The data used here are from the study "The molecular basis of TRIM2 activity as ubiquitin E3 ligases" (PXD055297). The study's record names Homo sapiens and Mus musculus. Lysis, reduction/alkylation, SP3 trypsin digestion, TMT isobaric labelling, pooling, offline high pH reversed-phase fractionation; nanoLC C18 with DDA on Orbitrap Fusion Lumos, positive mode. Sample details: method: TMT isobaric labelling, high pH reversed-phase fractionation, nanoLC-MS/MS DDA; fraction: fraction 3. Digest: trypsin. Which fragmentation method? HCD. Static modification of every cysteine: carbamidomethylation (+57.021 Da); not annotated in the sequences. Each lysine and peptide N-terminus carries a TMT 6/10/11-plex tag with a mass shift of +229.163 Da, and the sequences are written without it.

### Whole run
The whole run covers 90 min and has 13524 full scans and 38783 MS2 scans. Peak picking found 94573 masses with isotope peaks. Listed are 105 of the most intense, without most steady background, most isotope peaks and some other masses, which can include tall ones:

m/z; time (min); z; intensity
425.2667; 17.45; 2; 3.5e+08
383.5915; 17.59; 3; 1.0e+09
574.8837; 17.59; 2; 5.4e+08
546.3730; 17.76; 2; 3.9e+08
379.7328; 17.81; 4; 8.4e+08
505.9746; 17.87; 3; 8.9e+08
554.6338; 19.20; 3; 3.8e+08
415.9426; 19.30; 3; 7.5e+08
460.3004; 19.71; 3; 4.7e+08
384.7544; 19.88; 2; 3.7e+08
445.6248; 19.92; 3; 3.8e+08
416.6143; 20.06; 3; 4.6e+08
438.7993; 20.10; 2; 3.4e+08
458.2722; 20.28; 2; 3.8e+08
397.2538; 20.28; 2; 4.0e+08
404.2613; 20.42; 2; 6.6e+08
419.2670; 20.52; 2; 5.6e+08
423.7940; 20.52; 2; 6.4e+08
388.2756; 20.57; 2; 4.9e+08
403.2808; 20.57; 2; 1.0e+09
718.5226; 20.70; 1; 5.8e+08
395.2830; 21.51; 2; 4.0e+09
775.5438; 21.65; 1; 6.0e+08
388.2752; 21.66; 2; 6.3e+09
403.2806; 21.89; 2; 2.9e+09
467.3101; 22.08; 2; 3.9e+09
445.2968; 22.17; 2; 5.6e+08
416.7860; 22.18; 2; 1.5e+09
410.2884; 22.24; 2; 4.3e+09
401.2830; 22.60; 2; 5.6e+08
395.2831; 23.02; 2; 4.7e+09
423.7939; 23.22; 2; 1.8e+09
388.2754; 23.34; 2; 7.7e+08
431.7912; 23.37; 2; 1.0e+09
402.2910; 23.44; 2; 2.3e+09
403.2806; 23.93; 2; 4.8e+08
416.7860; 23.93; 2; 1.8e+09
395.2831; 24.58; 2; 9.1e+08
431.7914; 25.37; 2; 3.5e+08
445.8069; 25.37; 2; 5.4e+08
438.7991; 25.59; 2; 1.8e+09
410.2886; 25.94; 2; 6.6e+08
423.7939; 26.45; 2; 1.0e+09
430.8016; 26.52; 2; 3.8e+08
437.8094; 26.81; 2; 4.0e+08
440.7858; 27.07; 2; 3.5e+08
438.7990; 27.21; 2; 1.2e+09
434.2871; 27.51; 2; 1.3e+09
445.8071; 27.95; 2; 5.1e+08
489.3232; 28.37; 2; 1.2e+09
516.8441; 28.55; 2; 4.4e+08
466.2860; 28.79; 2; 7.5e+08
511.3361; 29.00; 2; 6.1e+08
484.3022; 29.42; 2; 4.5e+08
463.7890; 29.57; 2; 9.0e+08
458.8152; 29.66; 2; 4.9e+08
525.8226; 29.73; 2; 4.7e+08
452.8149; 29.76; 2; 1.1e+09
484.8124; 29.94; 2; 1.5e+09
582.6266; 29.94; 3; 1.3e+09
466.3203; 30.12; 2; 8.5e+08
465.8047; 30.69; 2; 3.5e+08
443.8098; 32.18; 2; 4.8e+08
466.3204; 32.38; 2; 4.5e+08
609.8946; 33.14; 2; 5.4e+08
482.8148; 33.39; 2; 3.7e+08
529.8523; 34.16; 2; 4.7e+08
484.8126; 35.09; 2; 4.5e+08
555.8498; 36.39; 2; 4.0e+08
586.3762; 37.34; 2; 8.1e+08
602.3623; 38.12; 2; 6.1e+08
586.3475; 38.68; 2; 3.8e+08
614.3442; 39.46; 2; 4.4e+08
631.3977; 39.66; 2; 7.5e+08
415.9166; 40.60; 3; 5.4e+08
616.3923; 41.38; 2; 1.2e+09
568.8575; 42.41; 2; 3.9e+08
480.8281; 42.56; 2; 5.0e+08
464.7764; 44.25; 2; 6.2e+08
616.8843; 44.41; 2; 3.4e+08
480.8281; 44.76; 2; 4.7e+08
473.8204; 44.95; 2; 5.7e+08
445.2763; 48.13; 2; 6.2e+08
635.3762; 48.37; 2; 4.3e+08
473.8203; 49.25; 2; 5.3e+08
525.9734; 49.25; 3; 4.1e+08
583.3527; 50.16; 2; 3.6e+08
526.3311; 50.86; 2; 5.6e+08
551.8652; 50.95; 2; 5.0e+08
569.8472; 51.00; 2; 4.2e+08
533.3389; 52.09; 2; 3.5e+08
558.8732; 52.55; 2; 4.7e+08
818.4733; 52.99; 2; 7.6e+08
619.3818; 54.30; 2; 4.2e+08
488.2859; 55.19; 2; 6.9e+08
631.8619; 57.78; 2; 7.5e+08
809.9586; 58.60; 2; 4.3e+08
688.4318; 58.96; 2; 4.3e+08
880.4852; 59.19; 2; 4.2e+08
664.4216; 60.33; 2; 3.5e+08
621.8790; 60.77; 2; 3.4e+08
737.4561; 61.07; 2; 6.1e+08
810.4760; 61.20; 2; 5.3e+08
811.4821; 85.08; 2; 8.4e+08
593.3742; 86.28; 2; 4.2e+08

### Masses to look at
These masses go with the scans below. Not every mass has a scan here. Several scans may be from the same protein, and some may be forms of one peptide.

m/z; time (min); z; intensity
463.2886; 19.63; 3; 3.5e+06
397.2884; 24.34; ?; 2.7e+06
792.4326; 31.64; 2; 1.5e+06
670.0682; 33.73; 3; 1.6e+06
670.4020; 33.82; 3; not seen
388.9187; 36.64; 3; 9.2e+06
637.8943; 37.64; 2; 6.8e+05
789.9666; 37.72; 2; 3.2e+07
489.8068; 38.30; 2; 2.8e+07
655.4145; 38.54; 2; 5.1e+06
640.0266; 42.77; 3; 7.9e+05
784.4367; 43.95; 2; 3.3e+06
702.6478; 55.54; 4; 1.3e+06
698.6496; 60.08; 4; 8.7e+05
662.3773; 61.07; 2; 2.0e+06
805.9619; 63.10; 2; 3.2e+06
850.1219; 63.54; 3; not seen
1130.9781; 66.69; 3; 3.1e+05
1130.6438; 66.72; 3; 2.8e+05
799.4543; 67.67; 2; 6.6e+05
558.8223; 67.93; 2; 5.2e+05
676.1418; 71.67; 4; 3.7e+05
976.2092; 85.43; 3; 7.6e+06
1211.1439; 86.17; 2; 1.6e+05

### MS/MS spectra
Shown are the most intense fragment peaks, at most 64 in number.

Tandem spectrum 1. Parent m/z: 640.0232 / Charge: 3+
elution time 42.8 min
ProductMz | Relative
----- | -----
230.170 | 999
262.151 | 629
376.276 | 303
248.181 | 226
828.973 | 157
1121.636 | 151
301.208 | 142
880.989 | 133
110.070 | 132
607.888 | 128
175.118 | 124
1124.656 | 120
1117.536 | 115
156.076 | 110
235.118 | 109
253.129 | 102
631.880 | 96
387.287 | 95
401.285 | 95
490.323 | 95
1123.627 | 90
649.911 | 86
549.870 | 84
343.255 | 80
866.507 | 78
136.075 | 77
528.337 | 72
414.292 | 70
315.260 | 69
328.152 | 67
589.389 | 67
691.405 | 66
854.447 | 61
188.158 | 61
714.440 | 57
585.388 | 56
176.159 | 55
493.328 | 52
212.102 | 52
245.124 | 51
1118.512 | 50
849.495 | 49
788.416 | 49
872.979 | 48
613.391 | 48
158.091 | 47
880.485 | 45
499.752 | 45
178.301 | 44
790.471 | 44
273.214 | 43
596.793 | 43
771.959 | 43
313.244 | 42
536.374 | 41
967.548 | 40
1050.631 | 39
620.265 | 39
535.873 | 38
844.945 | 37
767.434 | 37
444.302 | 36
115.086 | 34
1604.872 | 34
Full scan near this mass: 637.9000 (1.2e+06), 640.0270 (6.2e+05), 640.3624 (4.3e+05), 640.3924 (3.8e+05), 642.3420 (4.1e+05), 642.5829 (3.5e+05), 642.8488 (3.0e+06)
Candidate sequences: {"LTKPSLAEENDSR": 0.90}
Source protein: ATPase family AAA domain-containing protein 5 (Atad5, Q4QY64)
Annotated peaks: 230.170 intact tag; 262.151 y(2); 828.973 b(11)^2; 175.118 y(1); 401.285 b(3)^2; 649.911 b(8)^2; 549.870 b(6)^2; 343.255 b(1); 315.260 a(1); 714.440 b(9)^2; 585.388 b(7)^2; 493.328 b(5)^2; 245.124 y(2)-17; 788.416 y(12)^2; 158.091 y(1)-17; 620.265 y(5); 444.302 b(2)

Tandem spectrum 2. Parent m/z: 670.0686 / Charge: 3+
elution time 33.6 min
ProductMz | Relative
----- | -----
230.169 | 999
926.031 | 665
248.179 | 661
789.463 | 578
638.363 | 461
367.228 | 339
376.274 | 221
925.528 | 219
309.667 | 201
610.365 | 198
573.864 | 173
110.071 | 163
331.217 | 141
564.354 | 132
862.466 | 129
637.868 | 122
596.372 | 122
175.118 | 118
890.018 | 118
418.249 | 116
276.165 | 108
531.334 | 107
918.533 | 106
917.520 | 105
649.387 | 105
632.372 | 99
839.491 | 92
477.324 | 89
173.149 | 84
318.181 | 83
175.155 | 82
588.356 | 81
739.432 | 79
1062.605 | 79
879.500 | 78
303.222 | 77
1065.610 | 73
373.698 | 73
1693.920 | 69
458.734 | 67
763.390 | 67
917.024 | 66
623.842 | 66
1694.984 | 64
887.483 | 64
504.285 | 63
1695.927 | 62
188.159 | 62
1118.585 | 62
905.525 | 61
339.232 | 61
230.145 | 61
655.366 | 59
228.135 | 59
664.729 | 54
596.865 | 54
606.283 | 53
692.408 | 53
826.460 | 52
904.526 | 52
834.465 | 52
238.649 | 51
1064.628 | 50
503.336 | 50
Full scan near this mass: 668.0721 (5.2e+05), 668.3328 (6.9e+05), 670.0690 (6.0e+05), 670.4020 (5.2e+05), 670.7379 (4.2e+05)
Candidate sequences: {"TSLTTEKPQSTK": 0.99}
Source protein: ATPase family AAA domain-containing protein 5 (Atad5, Q4QY64)
Annotated peaks: 230.169 intact tag; 789.463 y(5); 376.274 y(1); 610.365 b(7)^2; 573.864 y(6)^2; 331.217 b(1); 564.354 y(3); 862.466 b(6); 418.249 b(2); 531.334 b(3); 839.491 y(11)^2; 477.324 y(2); 588.356 int TEK; 739.432 y(9)^2; 303.222 a(1); 692.408 y(4); 503.336 a(3)

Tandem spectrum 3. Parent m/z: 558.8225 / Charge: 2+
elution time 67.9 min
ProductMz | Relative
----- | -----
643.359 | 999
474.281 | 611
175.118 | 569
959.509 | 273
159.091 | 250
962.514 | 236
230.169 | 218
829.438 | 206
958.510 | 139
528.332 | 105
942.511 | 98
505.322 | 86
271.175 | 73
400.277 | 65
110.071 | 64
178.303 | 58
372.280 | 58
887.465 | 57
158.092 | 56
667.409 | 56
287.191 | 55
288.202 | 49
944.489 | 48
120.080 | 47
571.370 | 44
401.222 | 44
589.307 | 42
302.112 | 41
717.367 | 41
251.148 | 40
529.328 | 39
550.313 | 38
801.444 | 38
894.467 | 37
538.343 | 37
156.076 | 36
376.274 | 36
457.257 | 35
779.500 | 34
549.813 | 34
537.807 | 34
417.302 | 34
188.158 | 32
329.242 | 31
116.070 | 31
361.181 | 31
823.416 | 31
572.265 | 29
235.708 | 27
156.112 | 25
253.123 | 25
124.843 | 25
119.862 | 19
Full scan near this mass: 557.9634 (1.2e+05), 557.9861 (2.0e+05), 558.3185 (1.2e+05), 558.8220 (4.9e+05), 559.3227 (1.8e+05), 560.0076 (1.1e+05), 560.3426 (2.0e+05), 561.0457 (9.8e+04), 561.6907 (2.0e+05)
Candidate sequences: {"GLQDWLR": 0.99}
Source protein: Gag protein (gag, Q7TQ39)
Annotated peaks: 643.359 b(4); 474.281 y(3); 175.118 y(1); 159.091 Imm-W; 230.169 intact tag; 829.438 b(5); 528.332 b(3); 271.175 y(2)-17; 400.277 b(2); 372.280 a(2); 158.092 y(1)-17; 287.191 b(1); 288.202 y(2); 589.307 y(4); 302.112 int DW; 717.367 y(5); 550.313 parent-18^2 13C; 801.444 a(5); 457.257 y(3)-17; 549.813 parent-18^2

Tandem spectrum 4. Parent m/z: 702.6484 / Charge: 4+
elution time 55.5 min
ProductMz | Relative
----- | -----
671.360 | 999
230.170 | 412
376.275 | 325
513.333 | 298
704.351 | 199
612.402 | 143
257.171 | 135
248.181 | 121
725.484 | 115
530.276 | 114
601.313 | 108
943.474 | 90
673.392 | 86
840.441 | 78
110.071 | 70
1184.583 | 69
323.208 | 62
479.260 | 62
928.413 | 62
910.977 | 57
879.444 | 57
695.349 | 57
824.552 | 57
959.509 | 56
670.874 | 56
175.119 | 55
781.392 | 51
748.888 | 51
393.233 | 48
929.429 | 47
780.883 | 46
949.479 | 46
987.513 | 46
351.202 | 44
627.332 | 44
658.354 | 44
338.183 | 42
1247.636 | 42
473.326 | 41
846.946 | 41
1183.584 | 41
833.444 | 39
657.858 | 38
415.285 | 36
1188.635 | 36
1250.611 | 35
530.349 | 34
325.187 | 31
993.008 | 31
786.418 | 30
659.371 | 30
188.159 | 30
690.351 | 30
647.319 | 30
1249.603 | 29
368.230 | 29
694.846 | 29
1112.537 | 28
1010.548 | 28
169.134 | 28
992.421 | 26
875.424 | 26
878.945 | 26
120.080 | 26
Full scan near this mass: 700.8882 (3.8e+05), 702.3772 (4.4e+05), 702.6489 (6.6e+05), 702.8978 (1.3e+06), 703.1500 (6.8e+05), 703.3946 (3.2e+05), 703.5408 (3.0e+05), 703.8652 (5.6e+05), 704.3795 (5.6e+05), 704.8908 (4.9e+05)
Candidate sequences: {"GAGDAM[Oxidation]EN[Deamidated]GKPGPVQVVLVHK": 0.90, "GAGDAMEN[Deamidated]GKP[Oxidation]GPVQVVLVHK": 0.05}
The doubt is over which residue is modified.
Source protein: Atlastin-3 (Atl3, Q91YH5)
Annotated peaks (best match): 230.170 intact tag; 376.275 y(1); 513.333 y(2); 612.402 y(3); 257.171 y(2)^2; 725.484 y(4); 530.276 b(4); 601.313 b(5); 110.071 Imm-H; 479.260 int PGPVQ; 928.413 b(8)-64; 824.552 y(5); 781.392 b(12)^2 13C; 780.883 b(12)^2; 351.202 int PGPV; 325.187 int PVQ; 694.846 b(10)-18^2; 992.421 b(8); 878.945 b(14)^2

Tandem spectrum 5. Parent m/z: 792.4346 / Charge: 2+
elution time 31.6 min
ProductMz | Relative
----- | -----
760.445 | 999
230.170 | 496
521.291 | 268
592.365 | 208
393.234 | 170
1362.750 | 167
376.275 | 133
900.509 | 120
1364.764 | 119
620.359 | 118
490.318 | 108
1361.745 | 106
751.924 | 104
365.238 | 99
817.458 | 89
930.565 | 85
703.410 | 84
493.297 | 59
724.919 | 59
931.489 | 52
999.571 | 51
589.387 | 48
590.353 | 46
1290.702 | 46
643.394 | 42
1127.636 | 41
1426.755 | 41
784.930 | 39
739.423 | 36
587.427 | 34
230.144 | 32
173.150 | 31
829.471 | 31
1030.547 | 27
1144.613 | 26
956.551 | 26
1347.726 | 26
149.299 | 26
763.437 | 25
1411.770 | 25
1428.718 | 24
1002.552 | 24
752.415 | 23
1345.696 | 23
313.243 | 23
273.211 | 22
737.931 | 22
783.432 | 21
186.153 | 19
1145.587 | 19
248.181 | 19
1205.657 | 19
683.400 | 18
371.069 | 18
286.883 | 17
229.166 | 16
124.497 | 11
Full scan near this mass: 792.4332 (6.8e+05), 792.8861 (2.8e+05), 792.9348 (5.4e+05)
Candidate sequences: {"YQVM[Oxidation]NNVNK": 0.99}
Source protein: Anoctamin-6 (Ano6, Q6P9J9)
Annotated peaks: 230.170 intact tag; 521.291 b(2); 592.365 a(3); 393.234 b(1); 376.275 y(1); 900.509 y(6)-64; 620.359 b(3); 490.318 y(2); 365.238 a(1); 493.297 a(2); 999.571 y(7)-64; 589.387 y(3); 1127.636 y(8)-64; 1030.547 b(7)-64; 783.432 parent-18^2

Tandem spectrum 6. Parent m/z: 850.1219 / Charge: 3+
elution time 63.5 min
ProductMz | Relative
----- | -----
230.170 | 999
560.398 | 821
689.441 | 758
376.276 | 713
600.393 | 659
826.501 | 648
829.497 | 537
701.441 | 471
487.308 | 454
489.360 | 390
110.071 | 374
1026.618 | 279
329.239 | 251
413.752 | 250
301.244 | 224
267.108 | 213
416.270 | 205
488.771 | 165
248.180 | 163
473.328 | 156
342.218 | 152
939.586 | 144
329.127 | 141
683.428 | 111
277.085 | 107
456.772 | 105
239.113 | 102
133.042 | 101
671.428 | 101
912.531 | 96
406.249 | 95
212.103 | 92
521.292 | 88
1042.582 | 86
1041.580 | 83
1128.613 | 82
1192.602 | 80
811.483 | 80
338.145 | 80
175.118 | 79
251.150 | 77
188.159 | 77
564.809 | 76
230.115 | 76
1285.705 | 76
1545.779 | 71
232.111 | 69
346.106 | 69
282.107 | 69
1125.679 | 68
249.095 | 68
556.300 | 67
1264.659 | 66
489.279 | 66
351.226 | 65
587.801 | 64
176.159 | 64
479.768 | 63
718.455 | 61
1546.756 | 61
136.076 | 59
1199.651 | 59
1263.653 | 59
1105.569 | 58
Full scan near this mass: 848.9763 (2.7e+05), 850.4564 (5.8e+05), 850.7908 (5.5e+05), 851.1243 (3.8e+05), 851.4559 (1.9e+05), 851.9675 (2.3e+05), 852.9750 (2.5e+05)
Candidate sequences: {"VSALTQM[Oxidation]ESACVSIHEALK": 0.99}
Source protein: Transmembrane emp24 domain-containing protein 7 (Tmed7, D3YZZ5) (or a close relative)
Annotated peaks: 230.170 intact tag; 560.398 y(3); 689.441 y(4); 376.276 y(1); 600.393 b(4); 826.501 y(5); 829.497 b(6); 701.441 b(5); 487.308 b(3); 489.360 y(2); 110.071 Imm-H; 1026.618 y(7); 329.239 b(1); 413.752 y(5)^2; 301.244 a(1); 267.108 int HE; 416.270 b(2); 939.586 y(6); 683.428 b(5)-18; 277.085 int M[Oxidation]E; 239.113 int HE-28; 133.042 Imm-C(cam); 671.428 y(4)-18; 912.531 b(7)-64; 212.103 int TQ-18; 1042.582 b(8)-64 13C; 1041.580 b(8)-64; 1128.613 b(9)-64; 1192.602 b(9); 811.483 b(6)-18; 338.145 int HEA; 251.150 int IH; 230.115 int TQ; 1285.705 y(9); 1545.779 b(13)-64; 1125.679 y(8); 1264.659 b(10) 13C; 1199.651 b(10)-64; 1263.653 b(10); 1105.569 b(8)

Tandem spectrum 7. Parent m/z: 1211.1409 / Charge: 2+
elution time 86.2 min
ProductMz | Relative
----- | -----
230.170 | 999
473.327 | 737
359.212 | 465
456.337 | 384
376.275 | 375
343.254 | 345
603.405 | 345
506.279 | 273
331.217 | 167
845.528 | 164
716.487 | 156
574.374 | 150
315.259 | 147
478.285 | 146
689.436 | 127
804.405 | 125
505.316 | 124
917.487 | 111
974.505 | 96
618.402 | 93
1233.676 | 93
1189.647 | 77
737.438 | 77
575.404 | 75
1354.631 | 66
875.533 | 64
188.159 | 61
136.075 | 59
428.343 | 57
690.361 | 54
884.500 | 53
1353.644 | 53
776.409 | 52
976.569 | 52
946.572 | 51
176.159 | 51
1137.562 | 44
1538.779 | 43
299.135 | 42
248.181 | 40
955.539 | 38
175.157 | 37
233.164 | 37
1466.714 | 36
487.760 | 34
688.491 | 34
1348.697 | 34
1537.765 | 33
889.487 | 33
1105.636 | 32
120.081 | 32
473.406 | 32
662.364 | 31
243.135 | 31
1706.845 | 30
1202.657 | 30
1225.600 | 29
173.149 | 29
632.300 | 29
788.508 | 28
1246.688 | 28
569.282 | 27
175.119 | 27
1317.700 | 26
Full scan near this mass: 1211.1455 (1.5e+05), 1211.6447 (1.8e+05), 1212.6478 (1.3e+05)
Candidate sequences: {"EFPSNLGYSELAFYTPK": 0.99}
Source protein: Vacuolar protein sorting-associated protein 18 homolog (Vps18, Q8R307)
Annotated peaks: 230.170 intact tag; 473.327 y(2); 359.212 b(1); 376.275 y(1); 506.279 b(2); 331.217 a(1); 574.374 y(3); 478.285 a(2); 804.405 b(5); 917.487 b(6); 974.505 b(7); 737.438 y(4); 136.075 Imm-Y; 690.361 b(4); 884.500 y(5); 1353.644 b(10); 776.409 a(5); 1137.562 b(8); 1538.779 b(12) 13C; 299.135 int PSN; 955.539 y(6); 1466.714 b(11); 1537.765 b(12); 889.487 a(6); 120.081 Imm-F; 662.364 a(4); 243.135 int EL; 632.300 int PSNLGY

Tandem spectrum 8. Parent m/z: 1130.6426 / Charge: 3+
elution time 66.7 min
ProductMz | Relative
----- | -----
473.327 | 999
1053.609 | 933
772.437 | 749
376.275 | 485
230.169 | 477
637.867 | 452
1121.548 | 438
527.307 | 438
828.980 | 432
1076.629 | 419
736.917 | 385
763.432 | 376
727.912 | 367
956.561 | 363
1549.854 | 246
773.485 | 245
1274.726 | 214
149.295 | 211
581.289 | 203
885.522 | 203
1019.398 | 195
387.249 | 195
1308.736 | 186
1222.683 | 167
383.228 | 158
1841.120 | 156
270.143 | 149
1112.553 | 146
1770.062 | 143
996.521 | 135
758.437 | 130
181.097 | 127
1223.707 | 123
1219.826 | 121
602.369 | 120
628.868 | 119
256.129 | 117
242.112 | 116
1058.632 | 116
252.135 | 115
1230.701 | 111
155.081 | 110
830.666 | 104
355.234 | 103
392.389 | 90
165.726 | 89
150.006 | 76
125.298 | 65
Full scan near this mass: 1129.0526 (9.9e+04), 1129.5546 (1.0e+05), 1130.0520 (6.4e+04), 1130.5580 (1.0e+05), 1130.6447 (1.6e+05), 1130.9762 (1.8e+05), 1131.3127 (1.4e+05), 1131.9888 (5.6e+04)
Candidate sequences: {"KADTTTPTPTAILAPGSPASPPGSLEPK": 0.99}
Source protein: Bromodomain-containing protein 2 (Brd2, Q7JJ13)
Annotated peaks: 473.327 y(2); 1053.609 y(8); 772.437 b(11)^2; 376.275 y(1); 230.169 intact tag; 637.867 b(8)^2; 527.307 y(8)^2; 828.980 b(12)^2; 1076.629 b(6); 736.917 b(10)^2; 763.432 b(11)-18^2; 727.912 b(10)-18^2; 956.561 y(7); 1549.854 y(14); 773.485 b(3); 1274.726 b(8); 581.289 int PPGSLE; 885.522 b(13)^2; 387.249 b(3)^2; 1308.736 y(11); 383.228 int PTAI; 270.143 int PTA; 1770.062 b(13); 602.369 y(3); 628.868 b(8)-18^2; 256.129 int SPA; 242.112 int PGS; 1058.632 b(6)-18; 252.135 int PPG; 155.081 int PG

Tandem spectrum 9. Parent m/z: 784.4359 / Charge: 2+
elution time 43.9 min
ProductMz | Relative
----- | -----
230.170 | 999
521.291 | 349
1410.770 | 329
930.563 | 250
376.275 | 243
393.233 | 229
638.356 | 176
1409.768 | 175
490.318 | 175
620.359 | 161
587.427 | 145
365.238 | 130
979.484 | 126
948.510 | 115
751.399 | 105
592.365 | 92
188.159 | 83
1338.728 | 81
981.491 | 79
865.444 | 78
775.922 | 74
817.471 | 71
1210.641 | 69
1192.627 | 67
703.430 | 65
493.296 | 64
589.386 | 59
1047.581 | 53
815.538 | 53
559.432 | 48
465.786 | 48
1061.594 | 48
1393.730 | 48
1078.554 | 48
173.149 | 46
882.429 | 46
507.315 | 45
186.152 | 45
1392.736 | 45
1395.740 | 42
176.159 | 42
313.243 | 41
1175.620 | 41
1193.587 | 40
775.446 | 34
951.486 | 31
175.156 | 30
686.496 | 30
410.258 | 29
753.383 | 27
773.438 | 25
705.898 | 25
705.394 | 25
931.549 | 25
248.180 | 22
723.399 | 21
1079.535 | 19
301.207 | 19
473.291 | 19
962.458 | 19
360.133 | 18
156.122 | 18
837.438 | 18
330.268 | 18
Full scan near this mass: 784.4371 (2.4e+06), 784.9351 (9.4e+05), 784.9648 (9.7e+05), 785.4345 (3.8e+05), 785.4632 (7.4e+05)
Against scan 5, this peptide measures about 16.00 Da lighter. The peaks in common include scan 5's b(1), b(2), b(3), y(1), y(2) and y(3).
Candidate sequences: {"YQVMNNVNK": 0.99}
Source protein: Anoctamin-6 (Ano6, Q6P9J9)
Annotated peaks: 230.170 intact tag; 521.291 b(2); 376.275 y(1); 393.233 b(1); 490.318 y(2); 620.359 b(3); 365.238 a(1); 979.484 b(6); 948.510 y(6); 751.399 b(4); 592.365 a(3); 865.444 b(5); 775.922 parent-17^2; 817.471 y(5); 703.430 y(4); 493.296 a(2); 589.386 y(3); 1047.581 y(7); 1078.554 b(7); 951.486 a(6); 473.291 y(2)-17; 962.458 b(6)-17; 360.133 int MNN

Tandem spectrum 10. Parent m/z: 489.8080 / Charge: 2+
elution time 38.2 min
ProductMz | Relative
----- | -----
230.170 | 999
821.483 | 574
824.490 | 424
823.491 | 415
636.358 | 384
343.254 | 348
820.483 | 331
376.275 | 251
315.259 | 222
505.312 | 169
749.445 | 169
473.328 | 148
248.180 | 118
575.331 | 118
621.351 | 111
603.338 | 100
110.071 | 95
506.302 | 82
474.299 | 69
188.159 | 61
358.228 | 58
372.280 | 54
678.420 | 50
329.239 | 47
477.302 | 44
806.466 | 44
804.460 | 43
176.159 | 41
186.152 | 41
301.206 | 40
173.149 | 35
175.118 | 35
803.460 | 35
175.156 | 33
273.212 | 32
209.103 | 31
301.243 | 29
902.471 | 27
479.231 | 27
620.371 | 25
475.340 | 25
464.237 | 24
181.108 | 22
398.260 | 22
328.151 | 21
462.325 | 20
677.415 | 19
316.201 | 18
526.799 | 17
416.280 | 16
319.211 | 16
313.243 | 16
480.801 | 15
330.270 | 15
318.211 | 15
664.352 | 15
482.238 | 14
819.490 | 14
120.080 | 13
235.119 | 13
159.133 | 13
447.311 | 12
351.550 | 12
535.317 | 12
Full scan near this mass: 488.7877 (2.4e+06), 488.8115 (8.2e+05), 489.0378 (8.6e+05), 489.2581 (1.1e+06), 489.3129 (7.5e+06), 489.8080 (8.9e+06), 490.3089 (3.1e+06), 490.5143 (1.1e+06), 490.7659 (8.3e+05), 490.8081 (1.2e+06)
Candidate sequences: not identified

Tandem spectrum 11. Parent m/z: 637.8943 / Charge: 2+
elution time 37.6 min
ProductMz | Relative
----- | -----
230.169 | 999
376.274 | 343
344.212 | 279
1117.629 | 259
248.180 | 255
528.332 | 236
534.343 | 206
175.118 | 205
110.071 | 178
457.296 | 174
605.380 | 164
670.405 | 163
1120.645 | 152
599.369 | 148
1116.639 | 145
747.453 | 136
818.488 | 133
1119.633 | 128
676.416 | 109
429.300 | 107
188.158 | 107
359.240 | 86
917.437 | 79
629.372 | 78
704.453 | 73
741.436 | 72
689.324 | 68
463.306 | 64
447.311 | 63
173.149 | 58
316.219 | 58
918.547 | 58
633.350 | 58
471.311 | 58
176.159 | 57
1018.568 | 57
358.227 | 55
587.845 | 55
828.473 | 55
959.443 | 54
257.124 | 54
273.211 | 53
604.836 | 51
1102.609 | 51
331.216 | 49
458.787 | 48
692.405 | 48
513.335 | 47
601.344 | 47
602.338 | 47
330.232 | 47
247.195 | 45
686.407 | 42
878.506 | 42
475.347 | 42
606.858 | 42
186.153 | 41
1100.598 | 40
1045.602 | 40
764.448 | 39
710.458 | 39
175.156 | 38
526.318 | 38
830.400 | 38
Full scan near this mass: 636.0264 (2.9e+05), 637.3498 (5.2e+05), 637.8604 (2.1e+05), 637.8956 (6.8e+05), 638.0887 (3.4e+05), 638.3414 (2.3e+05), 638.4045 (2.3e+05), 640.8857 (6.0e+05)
Candidate sequences: {"NLAAAASAK": 0.99}
Source protein: Atlastin-3 (Atl3, Q91YH5)
Annotated peaks: 230.169 intact tag; 376.274 y(1); 344.212 b(1); 528.332 b(3); 534.343 y(3); 457.296 b(2); 605.380 y(4); 670.405 b(5); 599.369 b(4); 747.453 y(6); 818.488 y(7); 676.416 y(5); 429.300 a(2); 741.436 b(6); 447.311 y(2); 316.219 a(1); 828.473 b(7)

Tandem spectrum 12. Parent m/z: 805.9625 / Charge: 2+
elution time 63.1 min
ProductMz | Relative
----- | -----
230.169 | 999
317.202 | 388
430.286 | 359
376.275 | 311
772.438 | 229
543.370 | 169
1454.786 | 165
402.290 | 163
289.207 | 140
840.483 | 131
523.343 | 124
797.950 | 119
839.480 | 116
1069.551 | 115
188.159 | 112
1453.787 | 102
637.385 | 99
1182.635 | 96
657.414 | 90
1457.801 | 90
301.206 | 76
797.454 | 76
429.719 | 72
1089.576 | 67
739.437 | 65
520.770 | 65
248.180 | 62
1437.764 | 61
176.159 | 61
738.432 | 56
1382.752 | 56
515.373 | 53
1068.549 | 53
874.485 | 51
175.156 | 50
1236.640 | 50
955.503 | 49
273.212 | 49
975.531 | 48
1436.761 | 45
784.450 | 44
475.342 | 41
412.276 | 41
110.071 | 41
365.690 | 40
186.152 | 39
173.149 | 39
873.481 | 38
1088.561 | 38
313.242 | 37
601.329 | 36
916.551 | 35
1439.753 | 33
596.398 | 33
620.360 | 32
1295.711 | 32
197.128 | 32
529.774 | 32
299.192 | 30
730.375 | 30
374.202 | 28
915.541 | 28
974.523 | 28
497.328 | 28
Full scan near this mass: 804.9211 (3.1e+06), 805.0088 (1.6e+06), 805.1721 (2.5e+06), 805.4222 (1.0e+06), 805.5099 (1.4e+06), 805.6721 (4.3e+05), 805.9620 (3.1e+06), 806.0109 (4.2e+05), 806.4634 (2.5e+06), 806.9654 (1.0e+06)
Candidate sequences: {"SLLNDTTNFK": 0.99}
Source protein: DCN1-like protein 4 (Dcun1d4, Q8CCA0)
Annotated peaks: 230.169 intact tag; 317.202 b(1); 430.286 b(2); 376.275 y(1); 772.438 b(5); 543.370 b(3); 402.290 a(2); 289.207 a(1); 523.343 y(2); 839.480 y(5); 637.385 y(3); 657.414 b(4); 738.432 y(4); 515.373 a(3); 1068.549 y(7); 412.276 b(2)-18; 873.481 b(6); 620.360 y(3)-17

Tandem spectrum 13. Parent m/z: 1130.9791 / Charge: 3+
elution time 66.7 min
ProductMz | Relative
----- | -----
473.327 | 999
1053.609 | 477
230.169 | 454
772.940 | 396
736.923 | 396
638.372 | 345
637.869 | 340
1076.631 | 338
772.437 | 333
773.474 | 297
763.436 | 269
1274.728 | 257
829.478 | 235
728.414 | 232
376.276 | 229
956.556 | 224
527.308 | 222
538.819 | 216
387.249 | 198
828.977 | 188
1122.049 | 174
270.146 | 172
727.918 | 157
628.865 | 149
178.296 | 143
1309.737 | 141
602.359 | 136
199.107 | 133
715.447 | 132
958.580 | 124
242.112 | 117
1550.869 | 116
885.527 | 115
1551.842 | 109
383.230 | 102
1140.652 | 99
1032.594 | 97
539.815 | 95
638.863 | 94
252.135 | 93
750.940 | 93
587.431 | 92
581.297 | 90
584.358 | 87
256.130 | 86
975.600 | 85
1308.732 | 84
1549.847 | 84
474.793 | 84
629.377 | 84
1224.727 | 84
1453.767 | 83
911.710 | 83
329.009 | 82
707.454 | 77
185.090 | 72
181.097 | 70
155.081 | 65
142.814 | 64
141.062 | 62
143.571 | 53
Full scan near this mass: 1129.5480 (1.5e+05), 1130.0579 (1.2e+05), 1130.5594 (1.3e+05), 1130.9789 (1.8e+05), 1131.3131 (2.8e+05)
Candidate sequences: {"KADTTTPTPTAILAPGSPASPPGSLEPK as its M+1 isotope": 0.99}
Source protein: Bromodomain-containing protein 2 (Brd2, Q7JJ13)
Annotated peaks: 473.327 y(2); 1053.609 y(8); 230.169 intact tag; 772.940 b(11)^2 13C; 736.923 b(10)^2; 638.372 b(8)^2 13C; 637.869 b(8)^2; 1076.631 b(6); 772.437 b(11)^2; 763.436 b(11)-18^2; 1274.728 b(8); 829.478 b(12)^2 13C; 728.414 b(10)-17^2; 376.276 y(1); 956.556 y(7); 527.308 y(8)^2; 538.819 b(6)^2; 387.249 b(3)^2; 828.977 b(12)^2; 270.146 int PTA; 727.918 b(10)-18^2; 628.865 b(8)-18^2; 1309.737 y(11) 13C; 199.107 int TP; 715.447 y(4); 242.112 int PGS; 885.527 b(13)^2; 383.230 int PTAI; 1140.652 y(9); 1032.594 b(17)-18^2; 252.135 int PPG; 587.431 b(1); 584.358 y(3)-18; 256.130 int SPA; 1308.732 y(11); 1549.847 y(14); 185.090 int SP; 181.097 int TP-18; 155.081 int PG

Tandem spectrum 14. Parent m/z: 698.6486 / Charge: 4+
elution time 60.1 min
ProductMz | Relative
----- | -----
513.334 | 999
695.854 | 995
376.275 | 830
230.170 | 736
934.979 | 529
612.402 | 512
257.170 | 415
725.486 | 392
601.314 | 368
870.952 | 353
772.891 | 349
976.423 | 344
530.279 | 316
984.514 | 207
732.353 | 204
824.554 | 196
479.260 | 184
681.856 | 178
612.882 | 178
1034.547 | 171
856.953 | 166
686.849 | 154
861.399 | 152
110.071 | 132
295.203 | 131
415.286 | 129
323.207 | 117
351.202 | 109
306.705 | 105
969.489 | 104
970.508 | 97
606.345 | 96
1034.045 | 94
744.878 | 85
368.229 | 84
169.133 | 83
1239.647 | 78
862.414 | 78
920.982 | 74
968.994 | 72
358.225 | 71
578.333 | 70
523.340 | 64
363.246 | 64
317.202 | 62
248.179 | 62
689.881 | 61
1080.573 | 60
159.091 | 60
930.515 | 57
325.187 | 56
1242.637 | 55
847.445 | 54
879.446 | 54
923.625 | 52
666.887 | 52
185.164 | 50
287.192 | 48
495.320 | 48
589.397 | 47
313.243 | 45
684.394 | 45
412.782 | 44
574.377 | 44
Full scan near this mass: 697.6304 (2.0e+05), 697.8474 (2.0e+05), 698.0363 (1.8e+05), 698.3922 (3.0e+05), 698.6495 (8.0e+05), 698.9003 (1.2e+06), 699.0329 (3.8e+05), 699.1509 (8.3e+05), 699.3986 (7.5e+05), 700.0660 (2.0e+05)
Against scan 4, this peptide measures about 16.00 Da lighter. Shared peaks include that scan's b(4), b(5), y(1), y(2), y(2)^2, y(3), y(4) and y(5). Shifted by that mass, divided by the ion's charge: scan 4's b(8) to 976.423, b(12)^2 to 772.891, b(14)^2 to 870.952.
Candidate sequences: {"GAGDAMEN[Deamidated]GKPGPVQVVLVHK": 0.99}
Source protein: Atlastin-3 (Atl3, Q91YH5)
Annotated peaks: 513.334 y(2); 695.854 b(10)^2; 376.275 y(1); 230.170 intact tag; 934.979 b(15)^2; 612.402 y(3); 257.170 y(2)^2; 725.486 y(4); 601.314 b(5); 870.952 b(14)^2; 772.891 b(12)^2; 976.423 b(8); 530.279 b(4); 984.514 b(16)^2; 732.353 b(6); 824.554 y(5); 479.260 int PGPVQ; 1034.547 b(17)^2 13C; 686.849 b(10)-18^2; 861.399 b(7); 110.071 Imm-H; 415.286 int GK; 351.202 int PGPV; 306.705 y(3)^2; 1034.045 b(17)^2; 358.225 b(2); 363.246 y(4)^2; 325.187 int PVQ; 923.625 y(6); 287.192 b(1); 495.320 y(2)-18; 412.782 y(5)^2

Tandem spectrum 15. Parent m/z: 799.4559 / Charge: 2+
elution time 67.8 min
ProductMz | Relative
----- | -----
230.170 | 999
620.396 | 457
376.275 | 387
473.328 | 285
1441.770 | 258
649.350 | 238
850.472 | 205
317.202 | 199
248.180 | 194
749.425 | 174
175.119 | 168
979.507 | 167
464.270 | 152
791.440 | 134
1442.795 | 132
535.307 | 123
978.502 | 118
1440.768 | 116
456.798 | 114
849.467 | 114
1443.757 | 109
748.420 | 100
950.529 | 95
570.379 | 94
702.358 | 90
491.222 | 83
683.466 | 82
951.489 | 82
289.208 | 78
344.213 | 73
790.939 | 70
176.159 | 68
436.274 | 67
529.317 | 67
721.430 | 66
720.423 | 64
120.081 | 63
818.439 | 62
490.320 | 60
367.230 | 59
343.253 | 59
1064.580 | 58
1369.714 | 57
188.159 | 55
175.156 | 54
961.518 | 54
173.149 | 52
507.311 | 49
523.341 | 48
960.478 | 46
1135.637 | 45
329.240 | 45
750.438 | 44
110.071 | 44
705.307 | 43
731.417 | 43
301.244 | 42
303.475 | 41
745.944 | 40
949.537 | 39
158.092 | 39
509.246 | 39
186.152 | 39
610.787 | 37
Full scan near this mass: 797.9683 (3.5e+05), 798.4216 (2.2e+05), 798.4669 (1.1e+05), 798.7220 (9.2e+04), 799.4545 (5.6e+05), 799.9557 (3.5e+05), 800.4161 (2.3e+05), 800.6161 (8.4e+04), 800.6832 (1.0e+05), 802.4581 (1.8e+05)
Candidate sequences: {"SFANVTEPFK": 0.99}
Source protein: Protein-glucosylgalactosylhydroxylysine glucosidase (Pgghg, Q8BP56)
Annotated peaks: 230.170 intact tag; 620.396 y(3); 376.275 y(1); 649.350 b(4); 850.472 y(5); 317.202 b(1); 749.425 y(4); 464.270 b(2); 791.440 parent-17^2 13C; 535.307 b(3); 978.502 b(7); 849.467 b(6); 748.420 b(5); 289.208 a(1); 790.939 parent-17^2; 436.274 a(2); 720.423 a(5); 120.081 Imm-F; 507.311 a(3); 523.341 y(2); 731.417 y(4)-18; 949.537 y(6)

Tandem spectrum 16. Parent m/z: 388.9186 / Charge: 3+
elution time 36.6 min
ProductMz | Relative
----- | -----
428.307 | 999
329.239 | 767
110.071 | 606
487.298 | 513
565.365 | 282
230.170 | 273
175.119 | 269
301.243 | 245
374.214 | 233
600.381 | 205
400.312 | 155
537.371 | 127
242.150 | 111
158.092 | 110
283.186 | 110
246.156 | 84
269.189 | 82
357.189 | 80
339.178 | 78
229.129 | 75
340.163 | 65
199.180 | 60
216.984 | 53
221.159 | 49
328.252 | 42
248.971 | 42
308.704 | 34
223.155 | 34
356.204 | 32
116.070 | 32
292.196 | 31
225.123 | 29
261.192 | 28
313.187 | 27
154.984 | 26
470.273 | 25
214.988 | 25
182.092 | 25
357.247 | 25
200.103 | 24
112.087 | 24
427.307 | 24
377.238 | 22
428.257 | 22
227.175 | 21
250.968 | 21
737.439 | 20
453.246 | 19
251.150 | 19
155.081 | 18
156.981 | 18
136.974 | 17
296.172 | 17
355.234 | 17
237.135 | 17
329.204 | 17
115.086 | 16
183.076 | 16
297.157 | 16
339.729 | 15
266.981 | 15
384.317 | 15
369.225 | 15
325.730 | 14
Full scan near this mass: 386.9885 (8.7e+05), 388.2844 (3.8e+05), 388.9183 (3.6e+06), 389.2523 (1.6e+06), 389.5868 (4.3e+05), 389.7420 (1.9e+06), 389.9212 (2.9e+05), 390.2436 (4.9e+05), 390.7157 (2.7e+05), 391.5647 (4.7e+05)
Candidate sequences: {"VVHIIQAR": 0.99}
Source protein: Bromodomain-containing protein 2 (Brd2, Q7JJ13)
Annotated peaks: 428.307 b(2); 329.239 b(1); 110.071 Imm-H; 487.298 y(4); 565.365 b(3); 230.170 intact tag; 175.119 y(1); 301.243 a(1); 374.214 y(3); 600.381 y(5); 400.312 a(2); 537.371 a(3); 242.150 int IQ; 158.092 y(1)-17; 283.186 b(3)^2; 246.156 y(2); 357.189 y(3)-17; 229.129 y(2)-17; 199.180 int II-28; 223.155 int HI-28; 356.204 y(3)-18; 313.187 int IQA; 470.273 y(4)-17; 200.103 int QA; 112.087 Imm-R-17; 227.175 int II; 737.439 y(6); 251.150 int HI; 355.234 int IIQ; 237.135 int VH; 339.729 b(4)^2; 369.225 y(6)^2

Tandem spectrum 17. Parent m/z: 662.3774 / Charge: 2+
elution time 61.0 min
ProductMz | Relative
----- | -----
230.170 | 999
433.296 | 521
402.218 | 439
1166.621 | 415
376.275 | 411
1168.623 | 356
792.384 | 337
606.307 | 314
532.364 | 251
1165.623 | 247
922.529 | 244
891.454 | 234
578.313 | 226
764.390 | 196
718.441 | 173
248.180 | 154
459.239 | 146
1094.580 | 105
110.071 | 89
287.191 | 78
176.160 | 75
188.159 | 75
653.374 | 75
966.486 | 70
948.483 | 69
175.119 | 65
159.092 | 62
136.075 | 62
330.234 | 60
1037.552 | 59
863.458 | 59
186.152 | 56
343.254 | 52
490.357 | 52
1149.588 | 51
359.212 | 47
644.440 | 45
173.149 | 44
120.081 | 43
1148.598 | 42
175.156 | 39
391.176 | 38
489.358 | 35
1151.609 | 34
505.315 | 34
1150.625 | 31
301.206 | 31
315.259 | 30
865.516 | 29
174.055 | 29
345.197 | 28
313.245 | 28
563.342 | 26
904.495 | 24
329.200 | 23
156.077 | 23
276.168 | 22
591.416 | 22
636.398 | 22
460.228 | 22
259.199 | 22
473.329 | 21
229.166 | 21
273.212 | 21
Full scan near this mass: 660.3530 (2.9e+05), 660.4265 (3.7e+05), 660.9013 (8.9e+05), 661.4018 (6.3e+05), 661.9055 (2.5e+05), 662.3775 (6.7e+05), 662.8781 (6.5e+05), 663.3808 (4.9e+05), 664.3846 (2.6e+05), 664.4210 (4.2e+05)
Candidate sequences: {"GDGFWVGK": 0.99}
Source protein: Ubiquitin carboxyl-terminal hydrolase 48 (Usp48, Q3V0C5)
Annotated peaks: 230.170 intact tag; 433.296 y(2); 402.218 b(2); 376.275 y(1); 792.384 b(5); 606.307 b(4); 532.364 y(3); 922.529 y(6); 891.454 b(6); 578.313 a(4); 764.390 a(5); 718.441 y(4); 459.239 b(3); 287.191 b(1); 653.374 parent-18^2; 948.483 b(7); 159.092 Imm-W; 1037.552 y(7); 863.458 a(6); 120.081 Imm-F; 391.176 int GFW; 865.516 y(5); 259.199 a(1)

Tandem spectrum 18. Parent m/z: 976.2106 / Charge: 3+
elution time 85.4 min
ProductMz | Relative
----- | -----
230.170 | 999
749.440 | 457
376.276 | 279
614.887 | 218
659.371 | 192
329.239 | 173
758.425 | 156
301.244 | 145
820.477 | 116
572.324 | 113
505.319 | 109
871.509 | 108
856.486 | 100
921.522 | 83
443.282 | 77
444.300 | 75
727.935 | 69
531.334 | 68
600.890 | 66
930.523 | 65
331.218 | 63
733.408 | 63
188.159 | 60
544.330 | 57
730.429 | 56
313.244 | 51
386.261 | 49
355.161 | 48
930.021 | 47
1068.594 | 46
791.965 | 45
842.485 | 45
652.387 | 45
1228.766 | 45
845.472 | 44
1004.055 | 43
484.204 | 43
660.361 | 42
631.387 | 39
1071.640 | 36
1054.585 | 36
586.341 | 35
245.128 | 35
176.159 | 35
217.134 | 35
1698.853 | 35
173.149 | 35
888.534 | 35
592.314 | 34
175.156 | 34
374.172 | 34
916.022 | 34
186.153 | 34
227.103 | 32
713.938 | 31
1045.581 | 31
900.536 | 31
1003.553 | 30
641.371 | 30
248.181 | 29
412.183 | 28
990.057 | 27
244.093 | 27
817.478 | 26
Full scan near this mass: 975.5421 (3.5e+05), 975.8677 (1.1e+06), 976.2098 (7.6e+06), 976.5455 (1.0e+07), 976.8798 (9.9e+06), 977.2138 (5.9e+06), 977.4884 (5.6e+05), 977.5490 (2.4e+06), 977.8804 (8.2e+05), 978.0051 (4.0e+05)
Candidate sequences: {"VNESVIKPEQEFFTAPFEK": 0.99}
Source protein: Anoctamin-6 (Ano6, Q6P9J9)
Annotated peaks: 230.170 intact tag; 749.440 y(4); 376.276 y(1); 614.887 b(7)^2; 329.239 b(1); 758.425 b(5); 301.244 a(1); 820.477 y(5); 572.324 b(3); 505.319 y(2); 871.509 b(6); 856.486 b(11)^2; 921.522 y(6); 443.282 b(2); 727.935 b(9)^2; 930.523 b(12)^2 13C; 544.330 a(3); 730.429 a(5); 355.161 int PEQ; 930.021 b(12)^2; 1068.594 y(7); 791.965 b(10)^2; 652.387 y(3); 1228.766 b(7); 1004.055 b(13)^2 13C; 484.204 int PEQE; 245.128 int PF; 217.134 int PF-28; 1698.853 y(12); 374.172 int PFE; 227.103 int PE; 1003.553 b(13)^2; 244.093 int NE

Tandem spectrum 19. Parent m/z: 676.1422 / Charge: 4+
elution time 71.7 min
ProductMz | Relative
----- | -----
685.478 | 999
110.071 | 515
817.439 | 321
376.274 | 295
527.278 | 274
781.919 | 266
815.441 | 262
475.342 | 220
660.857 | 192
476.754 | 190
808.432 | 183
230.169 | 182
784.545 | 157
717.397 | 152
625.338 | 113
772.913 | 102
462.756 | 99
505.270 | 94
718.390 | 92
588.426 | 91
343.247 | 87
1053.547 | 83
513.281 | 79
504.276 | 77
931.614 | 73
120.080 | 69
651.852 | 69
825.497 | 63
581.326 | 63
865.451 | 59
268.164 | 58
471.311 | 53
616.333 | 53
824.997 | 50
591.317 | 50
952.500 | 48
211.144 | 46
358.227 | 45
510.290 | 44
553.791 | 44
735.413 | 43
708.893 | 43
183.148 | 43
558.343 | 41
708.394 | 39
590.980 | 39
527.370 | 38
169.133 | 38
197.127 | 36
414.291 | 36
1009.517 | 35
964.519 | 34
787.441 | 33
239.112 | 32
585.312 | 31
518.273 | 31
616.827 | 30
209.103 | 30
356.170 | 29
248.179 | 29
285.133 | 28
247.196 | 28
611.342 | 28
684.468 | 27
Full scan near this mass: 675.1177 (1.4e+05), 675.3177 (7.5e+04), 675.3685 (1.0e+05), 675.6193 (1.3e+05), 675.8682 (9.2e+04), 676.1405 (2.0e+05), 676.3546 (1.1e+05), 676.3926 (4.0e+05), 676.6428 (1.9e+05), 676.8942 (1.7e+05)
Candidate sequences: {"QISQEHTPVALEAHFVPLVK": 0.99}
Source protein: Serine/threonine-protein phosphatase 2A 65 kDa regulatory subunit A beta isoform (Ppp2r1b, Q7TNP2)
Annotated peaks: 685.478 y(4); 110.071 Imm-H; 817.439 b(13)^2; 376.274 y(1); 527.278 b(7)^2; 781.919 b(12)^2; 815.441 b(5); 475.342 y(2); 660.857 b(10)^2; 476.754 b(6)^2; 808.432 b(13)-18^2; 230.169 intact tag; 784.545 y(5); 717.397 b(11)^2; 625.338 b(9)^2; 772.913 b(12)-18^2; 588.426 y(3); 343.247 y(4)^2; 1053.547 b(7); 931.614 y(6); 120.080 Imm-F; 651.852 b(10)-18^2; 825.497 y(13)^2 13C; 581.326 int PVALEA; 268.164 int PVA; 471.311 b(2); 616.333 b(9)-18^2; 824.997 y(13)^2; 591.317 b(14)^3 13C; 952.500 b(6); 211.144 int PL; 358.227 b(1); 510.290 int PVALE; 708.893 b(11)-18^2 13C; 183.148 int PL-28; 558.343 b(3); 708.394 b(11)-18^2; 590.980 b(14)^3; 169.133 int PV-28; 197.127 int PV; 239.112 int HT; 518.273 b(7)-18^2; 616.827 b(9)-17^2; 209.103 int AH; 356.170 int AHF; 285.133 int HF

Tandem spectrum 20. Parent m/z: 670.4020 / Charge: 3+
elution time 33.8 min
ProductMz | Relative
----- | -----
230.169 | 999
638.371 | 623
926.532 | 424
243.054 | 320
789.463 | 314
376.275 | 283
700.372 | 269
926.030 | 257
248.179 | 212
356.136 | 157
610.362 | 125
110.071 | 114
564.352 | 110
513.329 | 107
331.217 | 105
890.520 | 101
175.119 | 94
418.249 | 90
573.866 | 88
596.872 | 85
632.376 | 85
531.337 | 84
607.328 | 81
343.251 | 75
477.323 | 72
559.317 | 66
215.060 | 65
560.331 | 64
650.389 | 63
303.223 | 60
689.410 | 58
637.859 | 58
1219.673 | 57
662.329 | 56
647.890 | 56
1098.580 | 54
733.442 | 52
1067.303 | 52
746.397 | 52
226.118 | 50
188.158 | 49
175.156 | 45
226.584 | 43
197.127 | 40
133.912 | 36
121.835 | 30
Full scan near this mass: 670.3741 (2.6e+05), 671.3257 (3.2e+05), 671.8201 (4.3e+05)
Candidate sequences: {"TSLTTEKPQSTK as its M+1 isotope": 0.99}
Source protein: ATPase family AAA domain-containing protein 5 (Atad5, Q4QY64)
Annotated peaks: 230.169 intact tag; 789.463 y(5); 376.275 y(1); 610.362 b(7)^2; 564.352 y(3); 513.329 b(3)-18; 331.217 b(1); 418.249 b(2); 573.866 y(6)^2; 632.376 b(4); 531.337 b(3); 477.323 y(2); 650.389 b(8)-17^2; 303.223 a(1)

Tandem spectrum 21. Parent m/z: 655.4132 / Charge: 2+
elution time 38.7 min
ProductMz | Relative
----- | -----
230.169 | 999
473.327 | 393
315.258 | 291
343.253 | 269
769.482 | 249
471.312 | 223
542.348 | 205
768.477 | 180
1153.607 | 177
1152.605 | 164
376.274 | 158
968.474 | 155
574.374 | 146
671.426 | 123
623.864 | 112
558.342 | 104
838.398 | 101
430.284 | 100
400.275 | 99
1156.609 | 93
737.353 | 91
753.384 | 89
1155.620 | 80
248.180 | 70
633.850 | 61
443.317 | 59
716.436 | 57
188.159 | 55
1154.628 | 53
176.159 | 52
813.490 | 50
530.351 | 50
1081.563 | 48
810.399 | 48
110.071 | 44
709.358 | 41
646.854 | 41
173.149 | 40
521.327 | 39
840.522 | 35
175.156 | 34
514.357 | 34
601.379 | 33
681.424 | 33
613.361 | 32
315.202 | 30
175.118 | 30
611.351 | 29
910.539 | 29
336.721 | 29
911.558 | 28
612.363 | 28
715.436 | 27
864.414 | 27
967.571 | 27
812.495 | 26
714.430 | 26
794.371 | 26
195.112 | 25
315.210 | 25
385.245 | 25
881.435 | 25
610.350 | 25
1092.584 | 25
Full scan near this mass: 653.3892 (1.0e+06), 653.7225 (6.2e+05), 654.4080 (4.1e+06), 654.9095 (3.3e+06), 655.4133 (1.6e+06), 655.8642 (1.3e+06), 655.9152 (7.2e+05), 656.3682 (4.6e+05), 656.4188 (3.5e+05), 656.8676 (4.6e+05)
Candidate sequences: {"LGAAPPPTK": 0.98}
Source protein: Vacuolar protein sorting-associated protein 18 homolog (Vps18, Q8R307)
Annotated peaks: 230.169 intact tag; 315.258 a(1); 343.253 b(1); 471.312 b(3); 542.348 b(4); 768.477 y(5); 376.274 y(1); 574.374 y(3); 671.426 y(4); 400.275 b(2); 443.317 a(3); 967.571 y(8)

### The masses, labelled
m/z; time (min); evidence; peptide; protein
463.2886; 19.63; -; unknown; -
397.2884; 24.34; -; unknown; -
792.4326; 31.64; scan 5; YQVM[Oxidation]NNVNK; Ano6
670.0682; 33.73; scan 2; TSLTTEKPQSTK; Atad5
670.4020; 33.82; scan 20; TSLTTEKPQSTK as its M+1 isotope; Atad5
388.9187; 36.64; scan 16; VVHIIQAR; Brd2
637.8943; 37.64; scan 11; NLAAAASAK; Atl3
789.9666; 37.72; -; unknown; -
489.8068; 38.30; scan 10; unknown; -
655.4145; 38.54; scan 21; LGAAPPPTK; Vps18
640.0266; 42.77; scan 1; LTKPSLAEENDSR; Atad5
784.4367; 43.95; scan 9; YQVMNNVNK; Ano6
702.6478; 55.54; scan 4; GAGDAM[Oxidation]EN[Deamidated]GKPGPVQVVLVHK (site uncertain); Atl3
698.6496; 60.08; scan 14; GAGDAMEN[Deamidated]GKPGPVQVVLVHK; Atl3
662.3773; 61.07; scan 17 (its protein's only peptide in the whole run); GDGFWVGK; Usp48 (rests on one peptide)
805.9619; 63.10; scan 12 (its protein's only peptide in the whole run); SLLNDTTNFK; Dcun1d4 (rests on one peptide)
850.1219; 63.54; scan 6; VSALTQM[Oxidation]ESACVSIHEALK; Tmed7 (or a close relative)
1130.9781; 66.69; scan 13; KADTTTPTPTAILAPGSPASPPGSLEPK as its M+1 isotope; Brd2
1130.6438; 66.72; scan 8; KADTTTPTPTAILAPGSPASPPGSLEPK; Brd2
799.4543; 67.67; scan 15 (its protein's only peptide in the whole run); SFANVTEPFK; Pgghg (rests on one peptide)
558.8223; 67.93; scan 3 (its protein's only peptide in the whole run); GLQDWLR; gag (rests on one peptide)
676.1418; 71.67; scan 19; QISQEHTPVALEAHFVPLVK; Ppp2r1b
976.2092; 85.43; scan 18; VNESVIKPEQEFFTAPFEK; Ano6
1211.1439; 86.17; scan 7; EFPSNLGYSELAFYTPK; Vps18

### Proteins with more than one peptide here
- Scans 1, 2 and 20: 2 peptides of ATPase family AAA domain-containing protein 5 (Atad5, Q4QY64). These scans cover residues 69-80 and 234-246 of its 1826 residues.
- Scans 4, 11 and 14: 2 peptides of Atlastin-3 (Atl3, Q91YH5). These scans cover residues 14-34 and 352-360 of its 541 residues.
- Scans 5, 9 and 18: 2 peptides of Anoctamin-6 (Ano6, Q6P9J9). These scans cover residues 171-189 and 222-230 of its 911 residues.
- Scans 7 and 21: 2 peptides of Vacuolar protein sorting-associated protein 18 homolog (Vps18, Q8R307). These scans cover residues 260-276 and 902-910 of its 973 residues.
- Scans 8, 13 and 16: 2 peptides of Bromodomain-containing protein 2 (Brd2, Q7JJ13). These scans cover residues 281-308 and 663-670 of its 798 residues.